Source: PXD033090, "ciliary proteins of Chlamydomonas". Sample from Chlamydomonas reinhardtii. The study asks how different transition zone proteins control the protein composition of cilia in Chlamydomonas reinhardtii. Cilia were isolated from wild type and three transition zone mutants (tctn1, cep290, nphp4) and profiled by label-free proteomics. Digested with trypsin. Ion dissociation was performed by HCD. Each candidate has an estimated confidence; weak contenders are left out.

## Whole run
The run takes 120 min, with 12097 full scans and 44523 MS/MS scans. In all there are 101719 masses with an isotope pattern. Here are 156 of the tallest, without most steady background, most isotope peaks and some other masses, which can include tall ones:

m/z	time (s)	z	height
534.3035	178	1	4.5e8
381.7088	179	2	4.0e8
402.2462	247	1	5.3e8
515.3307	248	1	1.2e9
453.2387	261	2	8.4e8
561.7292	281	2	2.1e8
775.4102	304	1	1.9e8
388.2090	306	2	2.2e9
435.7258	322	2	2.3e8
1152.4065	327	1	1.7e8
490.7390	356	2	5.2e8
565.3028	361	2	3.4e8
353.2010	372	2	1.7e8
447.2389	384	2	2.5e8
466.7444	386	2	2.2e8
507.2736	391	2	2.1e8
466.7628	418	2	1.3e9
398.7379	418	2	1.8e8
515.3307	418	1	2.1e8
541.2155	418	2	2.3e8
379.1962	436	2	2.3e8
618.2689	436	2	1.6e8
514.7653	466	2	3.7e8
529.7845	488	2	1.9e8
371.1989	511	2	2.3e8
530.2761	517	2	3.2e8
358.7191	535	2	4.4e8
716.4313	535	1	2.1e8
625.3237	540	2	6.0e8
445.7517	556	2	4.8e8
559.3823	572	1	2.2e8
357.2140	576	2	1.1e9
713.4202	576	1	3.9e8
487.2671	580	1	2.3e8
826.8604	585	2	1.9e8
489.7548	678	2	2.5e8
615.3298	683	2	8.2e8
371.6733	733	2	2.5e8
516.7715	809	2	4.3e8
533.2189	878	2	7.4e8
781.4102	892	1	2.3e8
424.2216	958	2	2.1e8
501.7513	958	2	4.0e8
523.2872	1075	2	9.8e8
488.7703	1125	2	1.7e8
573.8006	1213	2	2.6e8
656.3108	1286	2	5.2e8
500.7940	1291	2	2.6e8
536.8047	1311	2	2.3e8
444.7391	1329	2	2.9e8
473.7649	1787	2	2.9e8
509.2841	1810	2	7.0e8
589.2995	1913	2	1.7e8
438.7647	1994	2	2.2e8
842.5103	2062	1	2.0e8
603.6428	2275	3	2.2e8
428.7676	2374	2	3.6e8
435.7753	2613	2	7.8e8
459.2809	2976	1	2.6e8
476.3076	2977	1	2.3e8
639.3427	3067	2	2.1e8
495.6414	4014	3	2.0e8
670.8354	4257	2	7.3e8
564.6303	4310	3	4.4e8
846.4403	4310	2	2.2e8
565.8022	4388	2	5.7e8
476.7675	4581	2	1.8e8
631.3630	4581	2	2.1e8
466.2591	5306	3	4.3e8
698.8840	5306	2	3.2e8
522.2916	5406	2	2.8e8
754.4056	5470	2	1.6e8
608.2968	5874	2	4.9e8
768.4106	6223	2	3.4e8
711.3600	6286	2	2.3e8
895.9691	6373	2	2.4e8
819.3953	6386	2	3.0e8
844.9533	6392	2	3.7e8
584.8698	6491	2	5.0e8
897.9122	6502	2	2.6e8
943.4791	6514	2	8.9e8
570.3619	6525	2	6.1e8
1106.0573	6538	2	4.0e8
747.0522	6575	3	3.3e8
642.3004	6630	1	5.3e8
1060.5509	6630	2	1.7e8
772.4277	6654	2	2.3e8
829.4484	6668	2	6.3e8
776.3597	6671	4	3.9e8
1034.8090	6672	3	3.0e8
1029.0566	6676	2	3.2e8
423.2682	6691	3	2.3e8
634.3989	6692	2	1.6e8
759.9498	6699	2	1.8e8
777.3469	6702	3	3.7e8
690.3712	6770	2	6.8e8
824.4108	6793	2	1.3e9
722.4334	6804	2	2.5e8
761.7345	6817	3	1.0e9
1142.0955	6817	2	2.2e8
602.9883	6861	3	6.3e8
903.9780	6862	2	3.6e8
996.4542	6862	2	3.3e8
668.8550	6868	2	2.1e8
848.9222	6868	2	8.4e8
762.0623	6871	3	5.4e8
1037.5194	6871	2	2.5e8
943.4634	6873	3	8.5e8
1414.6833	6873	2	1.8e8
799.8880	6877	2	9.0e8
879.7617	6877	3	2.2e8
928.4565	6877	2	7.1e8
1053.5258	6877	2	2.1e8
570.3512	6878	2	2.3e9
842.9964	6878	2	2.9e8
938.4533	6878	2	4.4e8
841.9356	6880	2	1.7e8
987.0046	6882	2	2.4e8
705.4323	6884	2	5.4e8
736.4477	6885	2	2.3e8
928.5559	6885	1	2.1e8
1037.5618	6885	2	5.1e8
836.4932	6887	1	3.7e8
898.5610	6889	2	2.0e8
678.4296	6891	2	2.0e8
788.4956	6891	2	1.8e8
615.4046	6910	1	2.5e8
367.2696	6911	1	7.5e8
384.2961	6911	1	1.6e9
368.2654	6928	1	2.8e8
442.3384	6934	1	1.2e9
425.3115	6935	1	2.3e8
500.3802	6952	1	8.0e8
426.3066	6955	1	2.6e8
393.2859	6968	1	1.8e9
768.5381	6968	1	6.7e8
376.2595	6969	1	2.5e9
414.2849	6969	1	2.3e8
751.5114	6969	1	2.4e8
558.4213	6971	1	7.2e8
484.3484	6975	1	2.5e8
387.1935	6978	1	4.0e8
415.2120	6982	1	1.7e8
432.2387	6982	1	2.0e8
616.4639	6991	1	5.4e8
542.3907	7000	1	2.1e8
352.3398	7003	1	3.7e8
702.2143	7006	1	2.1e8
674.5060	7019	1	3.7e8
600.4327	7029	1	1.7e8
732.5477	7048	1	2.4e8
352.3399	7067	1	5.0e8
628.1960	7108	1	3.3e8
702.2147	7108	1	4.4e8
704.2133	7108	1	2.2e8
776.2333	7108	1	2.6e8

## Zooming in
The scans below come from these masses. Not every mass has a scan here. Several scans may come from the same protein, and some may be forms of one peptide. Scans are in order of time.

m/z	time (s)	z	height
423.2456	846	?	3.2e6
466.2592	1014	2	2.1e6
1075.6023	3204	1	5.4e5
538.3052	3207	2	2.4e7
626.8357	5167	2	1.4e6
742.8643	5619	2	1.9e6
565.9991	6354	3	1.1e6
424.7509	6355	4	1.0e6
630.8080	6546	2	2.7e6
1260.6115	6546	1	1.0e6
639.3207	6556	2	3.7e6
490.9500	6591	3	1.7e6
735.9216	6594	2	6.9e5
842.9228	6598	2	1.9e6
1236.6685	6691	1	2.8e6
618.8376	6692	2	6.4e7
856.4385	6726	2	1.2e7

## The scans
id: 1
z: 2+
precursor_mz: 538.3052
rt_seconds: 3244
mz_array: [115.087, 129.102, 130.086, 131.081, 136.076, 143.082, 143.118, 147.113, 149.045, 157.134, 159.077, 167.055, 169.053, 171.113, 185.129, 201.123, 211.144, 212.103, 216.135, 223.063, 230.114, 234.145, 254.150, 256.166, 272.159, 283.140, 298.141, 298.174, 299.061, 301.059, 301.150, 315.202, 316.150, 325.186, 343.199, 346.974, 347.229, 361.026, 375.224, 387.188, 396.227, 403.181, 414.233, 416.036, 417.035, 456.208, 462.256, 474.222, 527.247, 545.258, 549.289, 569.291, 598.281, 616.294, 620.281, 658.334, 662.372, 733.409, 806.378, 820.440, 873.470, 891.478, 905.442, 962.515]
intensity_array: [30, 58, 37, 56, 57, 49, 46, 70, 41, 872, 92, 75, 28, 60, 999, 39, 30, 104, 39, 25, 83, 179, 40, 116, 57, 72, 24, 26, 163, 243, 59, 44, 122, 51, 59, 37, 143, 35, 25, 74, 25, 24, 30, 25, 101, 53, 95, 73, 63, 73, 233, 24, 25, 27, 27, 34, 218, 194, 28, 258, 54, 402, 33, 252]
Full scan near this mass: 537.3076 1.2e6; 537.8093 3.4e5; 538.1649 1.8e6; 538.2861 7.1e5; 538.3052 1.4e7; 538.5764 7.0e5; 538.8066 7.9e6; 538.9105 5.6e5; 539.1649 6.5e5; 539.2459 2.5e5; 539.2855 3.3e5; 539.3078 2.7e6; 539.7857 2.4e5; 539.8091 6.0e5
Peak identities: 147.11 y1 +K, 234.15 y2 +S, 347.23 y3 +I, 462.26 y4 +D, 549.29 y5 +S, 662.37 y6 +L, 733.41 y7 +A, 820.44 y8 +S, 891.48 y9 +A, 962.52 y10 +A, 185.13 b2 +IA, 256.17 b3 +A, 343.20 b4 +S, 414.23 b5 +A, 129.10 y1-H2O, 130.09 y1-NH3, 216.14 y2-H2O, 873.47 y9-H2O, 325.19 b4-H2O, 396.23 b5-H2O, 157.13 a2, 315.20 a4, 115.09 int. AA-CO, 131.08 int. AS-CO, 143.08 int. AA, 159.08 int. AS, 201.12 int. LS, 212.10 int. AAS-H2O, 230.11 int. AAS, 254.15 int. SAL-H2O, 272.16 int. SAL, 298.14 int. LSD-H2O, 301.15 int. AASA, 316.15 int. LSD, 387.19 int. ALSD, 403.18 int. SDIS
Candidate: IAASALSDISK
Match confidence: 0.99
Also possible: none

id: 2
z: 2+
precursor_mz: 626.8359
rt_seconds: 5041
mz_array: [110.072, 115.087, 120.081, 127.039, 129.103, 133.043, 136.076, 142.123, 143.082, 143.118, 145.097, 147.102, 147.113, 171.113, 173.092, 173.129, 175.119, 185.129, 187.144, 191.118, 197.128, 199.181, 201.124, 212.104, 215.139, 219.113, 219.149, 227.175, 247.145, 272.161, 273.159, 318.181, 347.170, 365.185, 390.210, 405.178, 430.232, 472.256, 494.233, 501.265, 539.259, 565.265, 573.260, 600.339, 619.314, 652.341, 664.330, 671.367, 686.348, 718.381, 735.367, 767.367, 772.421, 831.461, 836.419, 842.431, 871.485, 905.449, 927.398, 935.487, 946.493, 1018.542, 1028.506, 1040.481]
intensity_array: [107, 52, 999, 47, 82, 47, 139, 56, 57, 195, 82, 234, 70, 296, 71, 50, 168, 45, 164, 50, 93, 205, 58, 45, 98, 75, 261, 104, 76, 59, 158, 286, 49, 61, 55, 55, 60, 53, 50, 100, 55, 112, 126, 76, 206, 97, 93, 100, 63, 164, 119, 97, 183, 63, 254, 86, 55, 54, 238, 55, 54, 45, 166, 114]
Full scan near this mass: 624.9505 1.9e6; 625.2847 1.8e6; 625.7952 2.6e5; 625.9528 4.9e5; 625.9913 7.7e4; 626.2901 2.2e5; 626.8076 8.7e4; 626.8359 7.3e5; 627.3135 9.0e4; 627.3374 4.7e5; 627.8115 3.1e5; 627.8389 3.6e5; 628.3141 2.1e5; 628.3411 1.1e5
Peak identities: 147.11 y1 +K, 365.19 y3 +M[+15.9949]A, 494.23 y4 +E, 565.27 y5 +A, 664.33 y6 +V, 735.37 y7 +A, 836.42 y8 +T, 935.49 y9 +V, 171.11 b2 +VA, 318.18 b3 +F, 129.10 y1-H2O, 201.12 y2-NH3, 430.23 y4-CH4SO, 501.27 y5-CH4SO, 600.34 y6-CH4SO, 671.37 y7-CH4SO, 772.42 y8-CH4SO, 871.49 y9-CH4SO, 143.12 a2, 272.16 int. VTA, 120.08 imm F
Candidate: VAFVTAVAEM[+15.9949]AK
Match confidence: 0.99
Also possible: none
Likely co-fragmented peptide: LTIC[+57.0215]DLSYNR (2+, m/z 627.81): 175.12 y1, 215.14 b2, 539.26 y4, 652.34 y5, 767.37 y6, 927.40 y7, 1040.48 y8

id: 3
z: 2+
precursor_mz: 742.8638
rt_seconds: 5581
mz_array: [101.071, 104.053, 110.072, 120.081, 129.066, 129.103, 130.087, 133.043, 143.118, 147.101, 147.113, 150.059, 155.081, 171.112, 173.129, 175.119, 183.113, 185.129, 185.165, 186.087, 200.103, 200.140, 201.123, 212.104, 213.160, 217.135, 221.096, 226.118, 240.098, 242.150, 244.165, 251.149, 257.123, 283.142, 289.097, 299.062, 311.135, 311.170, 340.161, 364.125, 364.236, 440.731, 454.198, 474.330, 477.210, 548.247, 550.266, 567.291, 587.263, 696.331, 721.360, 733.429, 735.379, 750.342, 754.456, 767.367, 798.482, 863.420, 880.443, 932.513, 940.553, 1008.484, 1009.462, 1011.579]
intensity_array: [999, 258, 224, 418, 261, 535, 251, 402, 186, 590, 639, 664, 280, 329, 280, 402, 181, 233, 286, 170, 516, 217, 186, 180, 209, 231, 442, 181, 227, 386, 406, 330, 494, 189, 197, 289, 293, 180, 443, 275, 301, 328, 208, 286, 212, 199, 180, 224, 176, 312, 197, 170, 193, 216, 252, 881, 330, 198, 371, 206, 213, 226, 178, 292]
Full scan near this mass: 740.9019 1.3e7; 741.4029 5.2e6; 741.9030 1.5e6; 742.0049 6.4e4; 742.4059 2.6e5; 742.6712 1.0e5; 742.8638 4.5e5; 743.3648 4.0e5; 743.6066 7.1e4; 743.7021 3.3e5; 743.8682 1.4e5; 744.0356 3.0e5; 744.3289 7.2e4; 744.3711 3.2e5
Peak identities: 150.06 y1 +M, 221.10 y2 +A, 477.21 y5 +QAG, 212.10 b2 +NP, 340.16 b3 +Q, 454.20 b4 +N, 567.29 b5 +I, 696.33 b6 +E, 767.37 b7 +A, 880.44 b8 +L, 550.27 b5-NH3, 750.34 b7-NH3, 863.42 b8-NH3, 200.10 int. AGA, 257.12 int. QAG, 101.07 imm Q, 104.05 imm M
Candidate: NPQNIEALQQAGAM
Match confidence: 0.99
Also possible: none

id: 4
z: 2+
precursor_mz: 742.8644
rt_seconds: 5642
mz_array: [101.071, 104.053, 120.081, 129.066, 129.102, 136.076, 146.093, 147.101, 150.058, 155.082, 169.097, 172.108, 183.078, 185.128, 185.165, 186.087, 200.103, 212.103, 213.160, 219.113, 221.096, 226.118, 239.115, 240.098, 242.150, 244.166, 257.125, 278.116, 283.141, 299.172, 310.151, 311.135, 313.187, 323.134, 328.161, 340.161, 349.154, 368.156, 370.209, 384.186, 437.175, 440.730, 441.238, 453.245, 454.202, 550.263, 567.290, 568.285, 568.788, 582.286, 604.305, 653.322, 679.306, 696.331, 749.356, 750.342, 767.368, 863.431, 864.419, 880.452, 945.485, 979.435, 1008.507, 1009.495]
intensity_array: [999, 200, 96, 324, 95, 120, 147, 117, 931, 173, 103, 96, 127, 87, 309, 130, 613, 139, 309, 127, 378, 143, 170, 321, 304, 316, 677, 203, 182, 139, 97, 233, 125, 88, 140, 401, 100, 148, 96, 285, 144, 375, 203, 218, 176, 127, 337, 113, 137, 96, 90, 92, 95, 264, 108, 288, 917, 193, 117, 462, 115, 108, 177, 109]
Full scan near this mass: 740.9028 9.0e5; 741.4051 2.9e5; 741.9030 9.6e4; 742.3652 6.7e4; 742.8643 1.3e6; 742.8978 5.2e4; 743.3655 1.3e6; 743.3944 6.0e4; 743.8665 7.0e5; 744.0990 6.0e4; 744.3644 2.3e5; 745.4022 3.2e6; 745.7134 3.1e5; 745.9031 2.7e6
The same precursor as scan 3. The peaks in common include scan 3's b3, b4, b5, b6, b7, b8, y1 and y2.
Peak identities: 150.06 y1 +M, 221.10 y2 +A, 278.12 y3 +G, 349.15 y4 +A, 212.10 b2 +NP, 340.16 b3 +Q, 454.20 b4 +N, 567.29 b5 +I, 696.33 b6 +E, 767.37 b7 +A, 880.45 b8 +L, 1008.51 b9 +Q, 323.13 b3-NH3, 437.18 b4-NH3, 550.26 b5-NH3, 679.31 b6-NH3, 749.36 b7-H2O, 750.34 b7-NH3, 863.43 b8-NH3, 200.10 int. AGA, 257.13 int. QAG, 313.19 int. ALQ, 328.16 int. QQA, 370.21 int. LQQ, 453.25 int. PQNI, 582.29 int. PQNIE, 653.32 int. PQNIEA, 101.07 imm Q, 104.05 imm M
Candidate: NPQNIEALQQAGAM
Match confidence: 0.99
Also possible: none

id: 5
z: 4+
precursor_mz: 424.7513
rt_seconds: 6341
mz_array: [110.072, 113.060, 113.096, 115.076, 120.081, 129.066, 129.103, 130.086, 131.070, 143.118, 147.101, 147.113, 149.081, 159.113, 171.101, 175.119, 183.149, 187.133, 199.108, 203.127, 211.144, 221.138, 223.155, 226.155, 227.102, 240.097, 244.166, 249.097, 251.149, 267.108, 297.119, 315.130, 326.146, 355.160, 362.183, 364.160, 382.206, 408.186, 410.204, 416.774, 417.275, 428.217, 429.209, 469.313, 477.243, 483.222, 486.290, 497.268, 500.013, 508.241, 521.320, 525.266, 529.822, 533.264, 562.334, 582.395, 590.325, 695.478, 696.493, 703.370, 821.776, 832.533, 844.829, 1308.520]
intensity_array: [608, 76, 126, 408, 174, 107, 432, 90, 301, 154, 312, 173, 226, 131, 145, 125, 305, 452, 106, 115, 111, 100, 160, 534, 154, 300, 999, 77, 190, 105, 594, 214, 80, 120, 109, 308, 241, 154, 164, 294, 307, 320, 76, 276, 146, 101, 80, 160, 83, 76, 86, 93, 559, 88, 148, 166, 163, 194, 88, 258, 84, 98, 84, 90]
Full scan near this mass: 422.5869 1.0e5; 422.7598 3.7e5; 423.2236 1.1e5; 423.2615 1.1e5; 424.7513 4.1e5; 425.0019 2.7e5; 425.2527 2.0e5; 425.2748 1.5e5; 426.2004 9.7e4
Peak identities: 147.11 y1 +K, 244.17 y2 +P, 469.31 y4 +PK, 582.40 y5 +L, 695.48 y6 +L, 832.53 y7 +H, 416.77 y7++, 529.82 y9++ +PE, 315.13 b3 +EQG, 428.22 b4 +L, 525.27 b5 +P, 129.10 y1-H2O, 130.09 y1-NH3, 226.16 y2-H2O, 240.10 b2-H2O, 297.12 b3-H2O, 410.20 b4-H2O, 508.24 b5-NH3, 364.16 int. PEH, 477.24 int. IPEH, 110.07 imm H, 417.28 y7++ iso1
Candidate: EQGLPIPEHLLPKPK
Match confidence: 0.99
Also possible: none

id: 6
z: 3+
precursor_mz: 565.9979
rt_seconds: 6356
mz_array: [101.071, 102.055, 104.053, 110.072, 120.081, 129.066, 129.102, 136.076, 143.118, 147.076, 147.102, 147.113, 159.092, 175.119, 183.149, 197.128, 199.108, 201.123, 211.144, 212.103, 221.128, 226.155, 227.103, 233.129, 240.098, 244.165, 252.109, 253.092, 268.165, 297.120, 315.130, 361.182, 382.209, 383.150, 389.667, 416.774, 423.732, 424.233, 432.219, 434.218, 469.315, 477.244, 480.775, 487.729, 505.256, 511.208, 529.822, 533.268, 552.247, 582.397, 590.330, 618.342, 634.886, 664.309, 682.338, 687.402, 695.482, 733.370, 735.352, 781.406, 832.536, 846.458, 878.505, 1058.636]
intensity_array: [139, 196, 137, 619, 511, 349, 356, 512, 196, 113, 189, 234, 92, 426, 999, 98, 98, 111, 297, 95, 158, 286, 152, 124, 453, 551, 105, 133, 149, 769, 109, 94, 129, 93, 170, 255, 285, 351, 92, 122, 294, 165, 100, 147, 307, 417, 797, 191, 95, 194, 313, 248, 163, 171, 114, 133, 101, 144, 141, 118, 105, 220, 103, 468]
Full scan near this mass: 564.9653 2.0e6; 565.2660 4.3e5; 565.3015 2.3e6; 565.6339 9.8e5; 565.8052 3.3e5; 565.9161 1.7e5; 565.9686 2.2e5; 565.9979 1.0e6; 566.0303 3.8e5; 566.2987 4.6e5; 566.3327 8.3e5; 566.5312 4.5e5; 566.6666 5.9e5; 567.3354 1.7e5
Same neutral mass as scan 5, at another charge and at about the same time. The peaks in common include that scan's y1, y2, y4, y5, y6, y7, y7++ and y9++.
Peak identities: 147.11 y1 +K, 244.17 y2 +P, 469.32 y4 +PK, 582.40 y5 +L, 695.48 y6 +L, 832.54 y7 +H, 416.77 y7++, 1058.64 y9 +PE, 529.82 y9++, 634.89 y11++ +PI, 315.13 b3 +EQG, 129.10 y1-H2O, 226.16 y2-H2O, 240.10 b2-H2O, 297.12 b3-H2O, 102.06 a1, 268.17 int. GLP, 477.24 int. IPEH, 590.33 int. PEHLL, 101.07 imm Q, 110.07 imm H
Candidate: EQGLPIPEHLLPKPK
Match confidence: 0.99
Also possible: none

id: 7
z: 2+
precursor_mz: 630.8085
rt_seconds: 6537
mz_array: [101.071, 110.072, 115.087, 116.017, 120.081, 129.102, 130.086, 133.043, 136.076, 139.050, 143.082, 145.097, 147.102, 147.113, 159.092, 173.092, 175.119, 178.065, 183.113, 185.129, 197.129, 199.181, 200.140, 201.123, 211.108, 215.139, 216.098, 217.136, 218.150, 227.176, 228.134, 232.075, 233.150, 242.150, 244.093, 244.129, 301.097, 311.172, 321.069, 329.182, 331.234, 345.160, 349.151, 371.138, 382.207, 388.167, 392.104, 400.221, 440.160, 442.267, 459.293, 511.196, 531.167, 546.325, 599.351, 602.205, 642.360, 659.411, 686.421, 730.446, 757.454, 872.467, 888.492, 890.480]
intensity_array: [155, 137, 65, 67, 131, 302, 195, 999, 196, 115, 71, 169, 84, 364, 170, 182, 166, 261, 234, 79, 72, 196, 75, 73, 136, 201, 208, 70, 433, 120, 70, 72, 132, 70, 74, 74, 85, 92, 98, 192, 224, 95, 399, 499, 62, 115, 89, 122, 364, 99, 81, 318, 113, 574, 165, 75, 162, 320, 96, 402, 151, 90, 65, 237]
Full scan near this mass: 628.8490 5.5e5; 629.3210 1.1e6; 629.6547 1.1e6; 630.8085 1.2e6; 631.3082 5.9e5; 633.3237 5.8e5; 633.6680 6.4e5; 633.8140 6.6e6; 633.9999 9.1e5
Peak identities: 147.11 y1 +K, 218.15 y2 +A, 331.23 y3 +I, 459.29 y4 +Q, 546.33 y5 +S, 659.41 y6 +L, 730.45 y7 +A, 890.48 y8 +C[+57.0215], 211.11 b2 +[-17.0265]-QV, 371.14 b3 +C[+57.0215], 531.17 b4 +C[+57.0215], 602.21 b5 +A, 129.10 y1-H2O, 130.09 y1-NH3, 200.14 y2-H2O, 201.12 y2-NH3, 442.27 y4-NH3, 872.47 y8-H2O, 183.11 a2, 311.17 int. LSQ-H2O, 329.18 int. LSQ, 345.16 int. C[+57.0215]AL, 392.10 int. C[+57.0215]C[+57.0215]A, 400.22 int. ALSQ, 101.07 imm Q, 133.04 imm C(cam)
Candidate: [-17.0265]-QVC[+57.0215]C[+57.0215]ALSQIAK
Match confidence: 0.99
Also possible: none

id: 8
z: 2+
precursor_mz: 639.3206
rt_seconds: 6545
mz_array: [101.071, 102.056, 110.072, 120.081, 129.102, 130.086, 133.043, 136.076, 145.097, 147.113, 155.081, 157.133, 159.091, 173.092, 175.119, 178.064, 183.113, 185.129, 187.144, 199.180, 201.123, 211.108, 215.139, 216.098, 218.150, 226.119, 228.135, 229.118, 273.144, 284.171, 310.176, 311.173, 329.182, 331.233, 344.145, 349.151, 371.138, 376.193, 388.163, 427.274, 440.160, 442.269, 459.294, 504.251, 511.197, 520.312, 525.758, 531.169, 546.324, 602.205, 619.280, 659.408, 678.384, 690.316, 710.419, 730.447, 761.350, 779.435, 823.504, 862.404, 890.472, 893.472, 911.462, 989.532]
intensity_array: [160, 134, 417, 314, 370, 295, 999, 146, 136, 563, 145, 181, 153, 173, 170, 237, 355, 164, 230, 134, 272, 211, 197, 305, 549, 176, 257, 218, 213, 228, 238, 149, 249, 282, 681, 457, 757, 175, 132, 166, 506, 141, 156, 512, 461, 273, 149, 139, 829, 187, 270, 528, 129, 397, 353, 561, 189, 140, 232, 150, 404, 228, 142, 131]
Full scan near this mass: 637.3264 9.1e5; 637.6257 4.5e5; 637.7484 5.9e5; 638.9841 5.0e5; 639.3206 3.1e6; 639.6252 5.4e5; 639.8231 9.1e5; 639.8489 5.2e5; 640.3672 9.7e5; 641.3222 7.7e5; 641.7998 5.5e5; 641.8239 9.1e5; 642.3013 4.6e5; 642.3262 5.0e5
Relative to scan 7, the neutral mass is about 17.02 Da heavier. Recurring here: scan 7's y1, y2, y3, y4, y5, y6, y7 and y8. Moved by the same mass: scan 7's b2 to 228.14, b3 to 388.16.
Peak identities: 147.11 y1 +K, 218.15 y2 +A, 331.23 y3 +I, 459.29 y4 +Q, 546.32 y5 +S, 659.41 y6 +L, 730.45 y7 +A, 890.47 y8 +C[+57.0215], 525.76 y9++ +C[+57.0215], 228.14 b2 +QV, 388.16 b3 +C[+57.0215], 129.10 y1-H2O, 130.09 y1-NH3, 201.12 y2-NH3, 442.27 y4-NH3, 211.11 b2-NH3, 371.14 b3-NH3, 531.17 b4-NH3, 602.21 b5-NH3, 101.07 a1, 311.17 int. LSQ-H2O, 329.18 int. LSQ, 133.04 imm C(cam)
Candidate: QVC[+57.0215]C[+57.0215]ALSQIAK
Match confidence: 0.99
Also possible: none

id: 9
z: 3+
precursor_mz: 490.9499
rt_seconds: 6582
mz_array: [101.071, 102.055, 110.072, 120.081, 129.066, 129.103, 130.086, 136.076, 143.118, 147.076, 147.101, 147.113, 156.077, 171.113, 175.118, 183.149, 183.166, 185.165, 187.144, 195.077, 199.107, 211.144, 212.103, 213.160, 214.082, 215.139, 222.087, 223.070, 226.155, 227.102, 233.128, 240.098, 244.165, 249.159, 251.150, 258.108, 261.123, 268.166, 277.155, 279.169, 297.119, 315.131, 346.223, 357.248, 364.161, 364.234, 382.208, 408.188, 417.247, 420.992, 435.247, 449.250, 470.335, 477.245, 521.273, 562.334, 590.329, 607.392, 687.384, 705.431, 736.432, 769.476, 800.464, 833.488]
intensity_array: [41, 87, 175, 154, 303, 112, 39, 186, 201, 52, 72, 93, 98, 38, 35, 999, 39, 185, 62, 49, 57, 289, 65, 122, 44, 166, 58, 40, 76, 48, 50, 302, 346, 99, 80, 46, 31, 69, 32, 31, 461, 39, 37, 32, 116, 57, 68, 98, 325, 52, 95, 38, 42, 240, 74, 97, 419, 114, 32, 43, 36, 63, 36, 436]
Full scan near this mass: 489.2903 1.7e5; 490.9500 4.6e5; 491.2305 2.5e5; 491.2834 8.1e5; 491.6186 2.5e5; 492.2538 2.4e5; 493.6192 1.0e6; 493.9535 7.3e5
Compared with scan 6, this peptide measures about 225.14 Da lighter. The peaks in common include scan 6's b3, y1 and y2. Shifted by that mass, divided by the ion's charge: scan 6's y5 to 357.25 (y3 here), y6 to 470.34 (y4 here), y7 to 607.39 (y5 here), y9 to 833.49 (y7 here), y9++ to 417.25 (y7++ here).
Peak identities: 147.11 y1 +K, 244.17 y2 +P, 357.25 y3 +L, 470.34 y4 +L, 607.39 y5 +H, 736.43 y6 +E, 833.49 y7 +P, 417.25 y7++, 258.11 b2 +EQ, 315.13 b3 +G, 129.10 y1-H2O, 130.09 y1-NH3, 226.16 y2-H2O, 240.10 b2-H2O, 297.12 b3-H2O, 102.06 a1, 268.17 int. GLP, 364.16 int. PEH, 364.23 int. HLL, 477.25 int. IPEH, 590.33 int. PEHLL, 687.38 int. PIPEHL, 101.07 imm Q, 110.07 imm H
Candidate: EQGLPIPEHLLPK
Match confidence: 0.99
Also possible: none

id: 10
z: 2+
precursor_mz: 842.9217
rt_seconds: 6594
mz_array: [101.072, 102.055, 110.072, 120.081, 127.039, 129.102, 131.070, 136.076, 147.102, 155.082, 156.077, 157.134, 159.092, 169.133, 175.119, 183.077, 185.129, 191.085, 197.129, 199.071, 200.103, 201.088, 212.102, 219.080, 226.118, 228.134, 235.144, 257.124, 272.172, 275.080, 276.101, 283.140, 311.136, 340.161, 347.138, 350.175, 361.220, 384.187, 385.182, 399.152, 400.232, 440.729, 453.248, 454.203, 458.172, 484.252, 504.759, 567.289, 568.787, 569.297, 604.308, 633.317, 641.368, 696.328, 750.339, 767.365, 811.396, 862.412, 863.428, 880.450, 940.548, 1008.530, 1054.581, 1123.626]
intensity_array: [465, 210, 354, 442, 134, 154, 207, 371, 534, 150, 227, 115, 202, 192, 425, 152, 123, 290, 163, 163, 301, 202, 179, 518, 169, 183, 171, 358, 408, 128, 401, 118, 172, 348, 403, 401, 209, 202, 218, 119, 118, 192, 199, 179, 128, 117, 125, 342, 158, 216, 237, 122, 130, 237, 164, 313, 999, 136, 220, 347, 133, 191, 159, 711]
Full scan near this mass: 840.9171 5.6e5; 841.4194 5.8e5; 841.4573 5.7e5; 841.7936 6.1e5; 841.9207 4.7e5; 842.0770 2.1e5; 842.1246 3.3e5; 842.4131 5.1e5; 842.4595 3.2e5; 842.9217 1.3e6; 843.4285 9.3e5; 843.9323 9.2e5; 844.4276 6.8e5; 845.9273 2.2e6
Compared with scan 4, the neutral mass is about 200.11 Da heavier. Recurring here: scan 4's b2, b3, b4, b5, b6, b7 and b8. Moved by the same mass: scan 4's y1 to 350.18 (y3 here).
Peak identities: 350.18 y3 +M[+15.9949]AL, 212.10 b2 +NP, 340.16 b3 +Q, 454.20 b4 +N, 567.29 b5 +I, 696.33 b6 +E, 767.37 b7 +A, 880.45 b8 +L, 185.13 y2-H2O, 750.34 b7-NH3, 863.43 b8-NH3, 101.07 imm Q, 102.06 imm E
Candidate: NPQNIEALQQAGAM[+15.9949]AL
Match confidence: 0.99
Also possible: none

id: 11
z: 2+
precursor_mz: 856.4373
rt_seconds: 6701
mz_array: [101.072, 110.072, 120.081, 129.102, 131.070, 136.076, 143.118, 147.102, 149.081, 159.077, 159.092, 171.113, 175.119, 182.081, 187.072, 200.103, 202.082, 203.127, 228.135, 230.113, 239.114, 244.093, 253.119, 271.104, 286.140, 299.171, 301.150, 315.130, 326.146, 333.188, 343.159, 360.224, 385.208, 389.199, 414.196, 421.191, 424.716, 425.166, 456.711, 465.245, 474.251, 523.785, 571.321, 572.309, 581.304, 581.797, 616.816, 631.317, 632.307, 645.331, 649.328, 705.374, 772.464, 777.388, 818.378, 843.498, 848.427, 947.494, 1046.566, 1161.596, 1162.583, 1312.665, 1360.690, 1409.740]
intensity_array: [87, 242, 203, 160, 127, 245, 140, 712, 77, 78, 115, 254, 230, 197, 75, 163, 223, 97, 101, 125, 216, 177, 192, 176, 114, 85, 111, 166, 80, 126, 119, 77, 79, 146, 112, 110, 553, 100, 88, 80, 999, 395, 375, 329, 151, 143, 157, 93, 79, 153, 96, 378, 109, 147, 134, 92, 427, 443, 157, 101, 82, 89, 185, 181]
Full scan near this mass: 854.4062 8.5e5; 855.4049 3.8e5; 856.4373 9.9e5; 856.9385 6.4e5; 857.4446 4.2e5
Peak identities: 182.08 y1 +Y, 253.12 y2 +A, 239.11 b2 +HT, 649.33 b6, 777.39 b7 +Q, 848.43 b8 +A, 424.72 b8++, 947.49 b9 +V, 474.25 b9++, 1046.57 b10 +V, 523.79 b10++, 1161.60 b11 +D, 581.30 b11++, 616.82 b12++ +A, 645.33 b13++ +G, 1360.69 b14 +A, 631.32 b6-H2O, 465.25 b9-H2O++, 143.12 int. AV-CO, 159.08 int. DA-CO, 171.11 int. AV, 187.07 int. DA, 200.10 int. AQ, 228.14 int. GAV, 244.09 int. DAG, 286.14 int. VDA, 299.17 int. QAV, 315.13 int. DAGA, 343.16 int. VDAG, 385.21 int. AVVD, 101.07 imm Q, 110.07 imm H, 136.08 imm Y
Candidate: HTPELAQAVVDAGAVAY
Match confidence: 0.99
Also possible: none

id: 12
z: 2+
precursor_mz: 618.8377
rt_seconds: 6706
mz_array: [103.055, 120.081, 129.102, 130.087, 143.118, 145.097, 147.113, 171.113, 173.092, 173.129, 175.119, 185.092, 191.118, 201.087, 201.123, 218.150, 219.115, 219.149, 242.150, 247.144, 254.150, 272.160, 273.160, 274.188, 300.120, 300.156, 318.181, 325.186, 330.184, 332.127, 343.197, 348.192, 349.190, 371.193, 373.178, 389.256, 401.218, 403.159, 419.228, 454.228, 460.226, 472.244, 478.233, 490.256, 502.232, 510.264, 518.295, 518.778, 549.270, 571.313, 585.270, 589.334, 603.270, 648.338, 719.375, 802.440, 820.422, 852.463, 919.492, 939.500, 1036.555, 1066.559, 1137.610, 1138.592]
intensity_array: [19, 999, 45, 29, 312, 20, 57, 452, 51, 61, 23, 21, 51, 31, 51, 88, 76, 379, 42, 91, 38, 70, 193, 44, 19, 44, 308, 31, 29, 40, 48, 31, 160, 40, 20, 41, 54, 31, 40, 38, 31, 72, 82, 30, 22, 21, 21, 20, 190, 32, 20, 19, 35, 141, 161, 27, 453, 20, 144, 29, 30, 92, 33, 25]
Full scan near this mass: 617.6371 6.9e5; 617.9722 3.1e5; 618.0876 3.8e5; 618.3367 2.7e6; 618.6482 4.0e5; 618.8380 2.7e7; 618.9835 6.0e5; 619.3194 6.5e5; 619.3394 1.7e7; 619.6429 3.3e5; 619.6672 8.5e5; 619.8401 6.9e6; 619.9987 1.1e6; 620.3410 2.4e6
Relative to scan 2, the neutral mass is about 16.00 Da lighter. The peaks in common include that scan's b2, b3 and y1. Moved by the same mass: that scan's y3 to 349.19, y4 to 478.23, y5 to 549.27, y6 to 648.34, y7 to 719.38.
Peak identities: 147.11 y1 +K, 218.15 y2 +A, 349.19 y3 +M, 478.23 y4 +E, 549.27 y5 +A, 648.34 y6 +V, 719.38 y7 +A, 820.42 y8 +T, 919.49 y9 +V, 1066.56 y10 +F, 171.11 b2 +VA, 318.18 b3 +F, 518.30 b5 +VT, 589.33 b6 +A, 129.10 y1-H2O, 130.09 y1-NH3, 201.12 y2-NH3, 460.23 y4-H2O, 143.12 a2, 145.10 int. TA-CO, 173.09 int. TA, 201.09 int. AE, 219.15 int. FV-CO, 242.15 int. AVA, 247.14 int. FV, 254.15 int. VTA-H2O, 272.16 int. VTA, 300.16 int. VAE, 330.18 int. FVT-H2O, 332.13 int. AEM, 343.20 int. TAVA, 348.19 int. FVT, 371.19 int. AVAE, 419.23 int. AFVT, 120.08 imm F
Candidate: VAFVTAVAEMAK
Match confidence: 0.99
Also possible: none

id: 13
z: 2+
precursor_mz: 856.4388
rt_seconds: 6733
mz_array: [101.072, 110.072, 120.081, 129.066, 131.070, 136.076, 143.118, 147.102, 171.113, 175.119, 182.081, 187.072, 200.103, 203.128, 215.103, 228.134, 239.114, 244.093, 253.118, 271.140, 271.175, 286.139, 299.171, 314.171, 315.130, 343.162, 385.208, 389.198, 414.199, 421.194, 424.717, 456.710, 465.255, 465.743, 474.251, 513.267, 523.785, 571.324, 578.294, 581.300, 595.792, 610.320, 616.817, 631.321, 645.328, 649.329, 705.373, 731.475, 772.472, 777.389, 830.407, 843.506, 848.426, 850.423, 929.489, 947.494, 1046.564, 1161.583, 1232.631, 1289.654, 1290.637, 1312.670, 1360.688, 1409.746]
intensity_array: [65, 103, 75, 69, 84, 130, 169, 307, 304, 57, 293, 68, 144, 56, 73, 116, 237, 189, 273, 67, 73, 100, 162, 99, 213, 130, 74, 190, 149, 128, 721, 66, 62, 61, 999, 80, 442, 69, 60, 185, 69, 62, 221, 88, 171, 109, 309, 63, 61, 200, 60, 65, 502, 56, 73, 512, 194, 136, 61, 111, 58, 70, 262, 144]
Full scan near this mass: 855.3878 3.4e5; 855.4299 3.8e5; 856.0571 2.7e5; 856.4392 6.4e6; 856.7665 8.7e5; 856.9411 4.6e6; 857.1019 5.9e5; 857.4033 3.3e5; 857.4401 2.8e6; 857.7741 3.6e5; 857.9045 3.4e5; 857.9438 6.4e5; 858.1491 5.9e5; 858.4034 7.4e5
Same precursor as scan 11. The peaks in common include that scan's b10++, b11, b11++, b12++, b13++, b14, y1 and y2.
Peak identities: 182.08 y1 +Y, 253.12 y2 +A, 239.11 b2 +HT, 578.29 b5 +PEL, 649.33 b6 +A, 777.39 b7 +Q, 848.43 b8 +A, 424.72 b8++, 947.49 b9 +V, 474.25 b9++, 1046.56 b10 +V, 523.79 b10++, 1161.58 b11 +D, 581.30 b11++, 1232.63 b12 +A, 616.82 b12++, 1289.65 b13 +G, 645.33 b13++, 1360.69 b14 +A, 631.32 b6-H2O, 929.49 b9-H2O, 129.07 int. AG, 143.12 int. AV-CO, 171.11 int. AV, 187.07 int. DA, 200.10 int. AQ, 215.10 int. VD, 228.13 int. GAV, 244.09 int. DAG, 271.14 int. AQA, 286.14 int. VDA, 299.17 int. QAV, 314.17 int. ELA, 315.13 int. DAGA, 343.16 int. VDAG, 385.21 int. AVVD, 610.32 int. PELAQA, 101.07 imm Q, 110.07 imm H, 136.08 imm Y
Candidate: HTPELAQAVVDAGAVAY
Match confidence: 0.99
Also possible: none

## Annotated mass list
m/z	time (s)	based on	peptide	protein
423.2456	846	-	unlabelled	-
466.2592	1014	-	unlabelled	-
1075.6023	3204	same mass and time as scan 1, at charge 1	IAASALSDISK	Sperm-associated antigen 6 (A0A2K3DEG1)
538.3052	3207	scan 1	IAASALSDISK	Sperm-associated antigen 6 (A0A2K3DEG1)
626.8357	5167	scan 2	VAFVTAVAEM[+15.9949]AK	Sperm-associated antigen 6 (A0A2K3DEG1)
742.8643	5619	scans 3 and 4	NPQNIEALQQAGAM	Sperm-associated antigen 6 (A0A2K3DEG1)
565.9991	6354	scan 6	EQGLPIPEHLLPKPK	Uncharacterized protein (A8JHA7)
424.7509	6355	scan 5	EQGLPIPEHLLPKPK	Uncharacterized protein (A8JHA7)
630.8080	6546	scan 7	[-17.0265]-QVC[+57.0215]C[+57.0215]ALSQIAK	Sperm-associated antigen 6 (A0A2K3DEG1)
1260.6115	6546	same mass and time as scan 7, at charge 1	[-17.0265]-QVC[+57.0215]C[+57.0215]ALSQIAK	Sperm-associated antigen 6 (A0A2K3DEG1)
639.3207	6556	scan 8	QVC[+57.0215]C[+57.0215]ALSQIAK	Sperm-associated antigen 6 (A0A2K3DEG1)
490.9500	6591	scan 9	EQGLPIPEHLLPK	Uncharacterized protein (A8JHA7)
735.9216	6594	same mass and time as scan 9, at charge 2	EQGLPIPEHLLPK	Uncharacterized protein (A8JHA7)
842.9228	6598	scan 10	NPQNIEALQQAGAM[+15.9949]AL	Sperm-associated antigen 6 (A0A2K3DEG1)
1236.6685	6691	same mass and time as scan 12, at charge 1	VAFVTAVAEMAK	Sperm-associated antigen 6 (A0A2K3DEG1)
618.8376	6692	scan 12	VAFVTAVAEMAK	Sperm-associated antigen 6 (A0A2K3DEG1)
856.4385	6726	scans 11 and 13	HTPELAQAVVDAGAVAY	Sperm-associated antigen 6 (A0A2K3DEG1)

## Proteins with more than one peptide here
- Scans 1, 2, 3, 4, 7, 8, 10, 11, 12 and 13: 6 peptides of Sperm-associated antigen 6 (CHLRE_09g394251v5, A0A2K3DEG1). These scans cover residues 18-45, 186-213 and 228-238 of its 512 residues.
- Scans 5, 6 and 9: 2 peptides of Uncharacterized protein (CHLRE_12g513650v5, A8JHA7). These scans cover residues 120-134 of its 145 residues.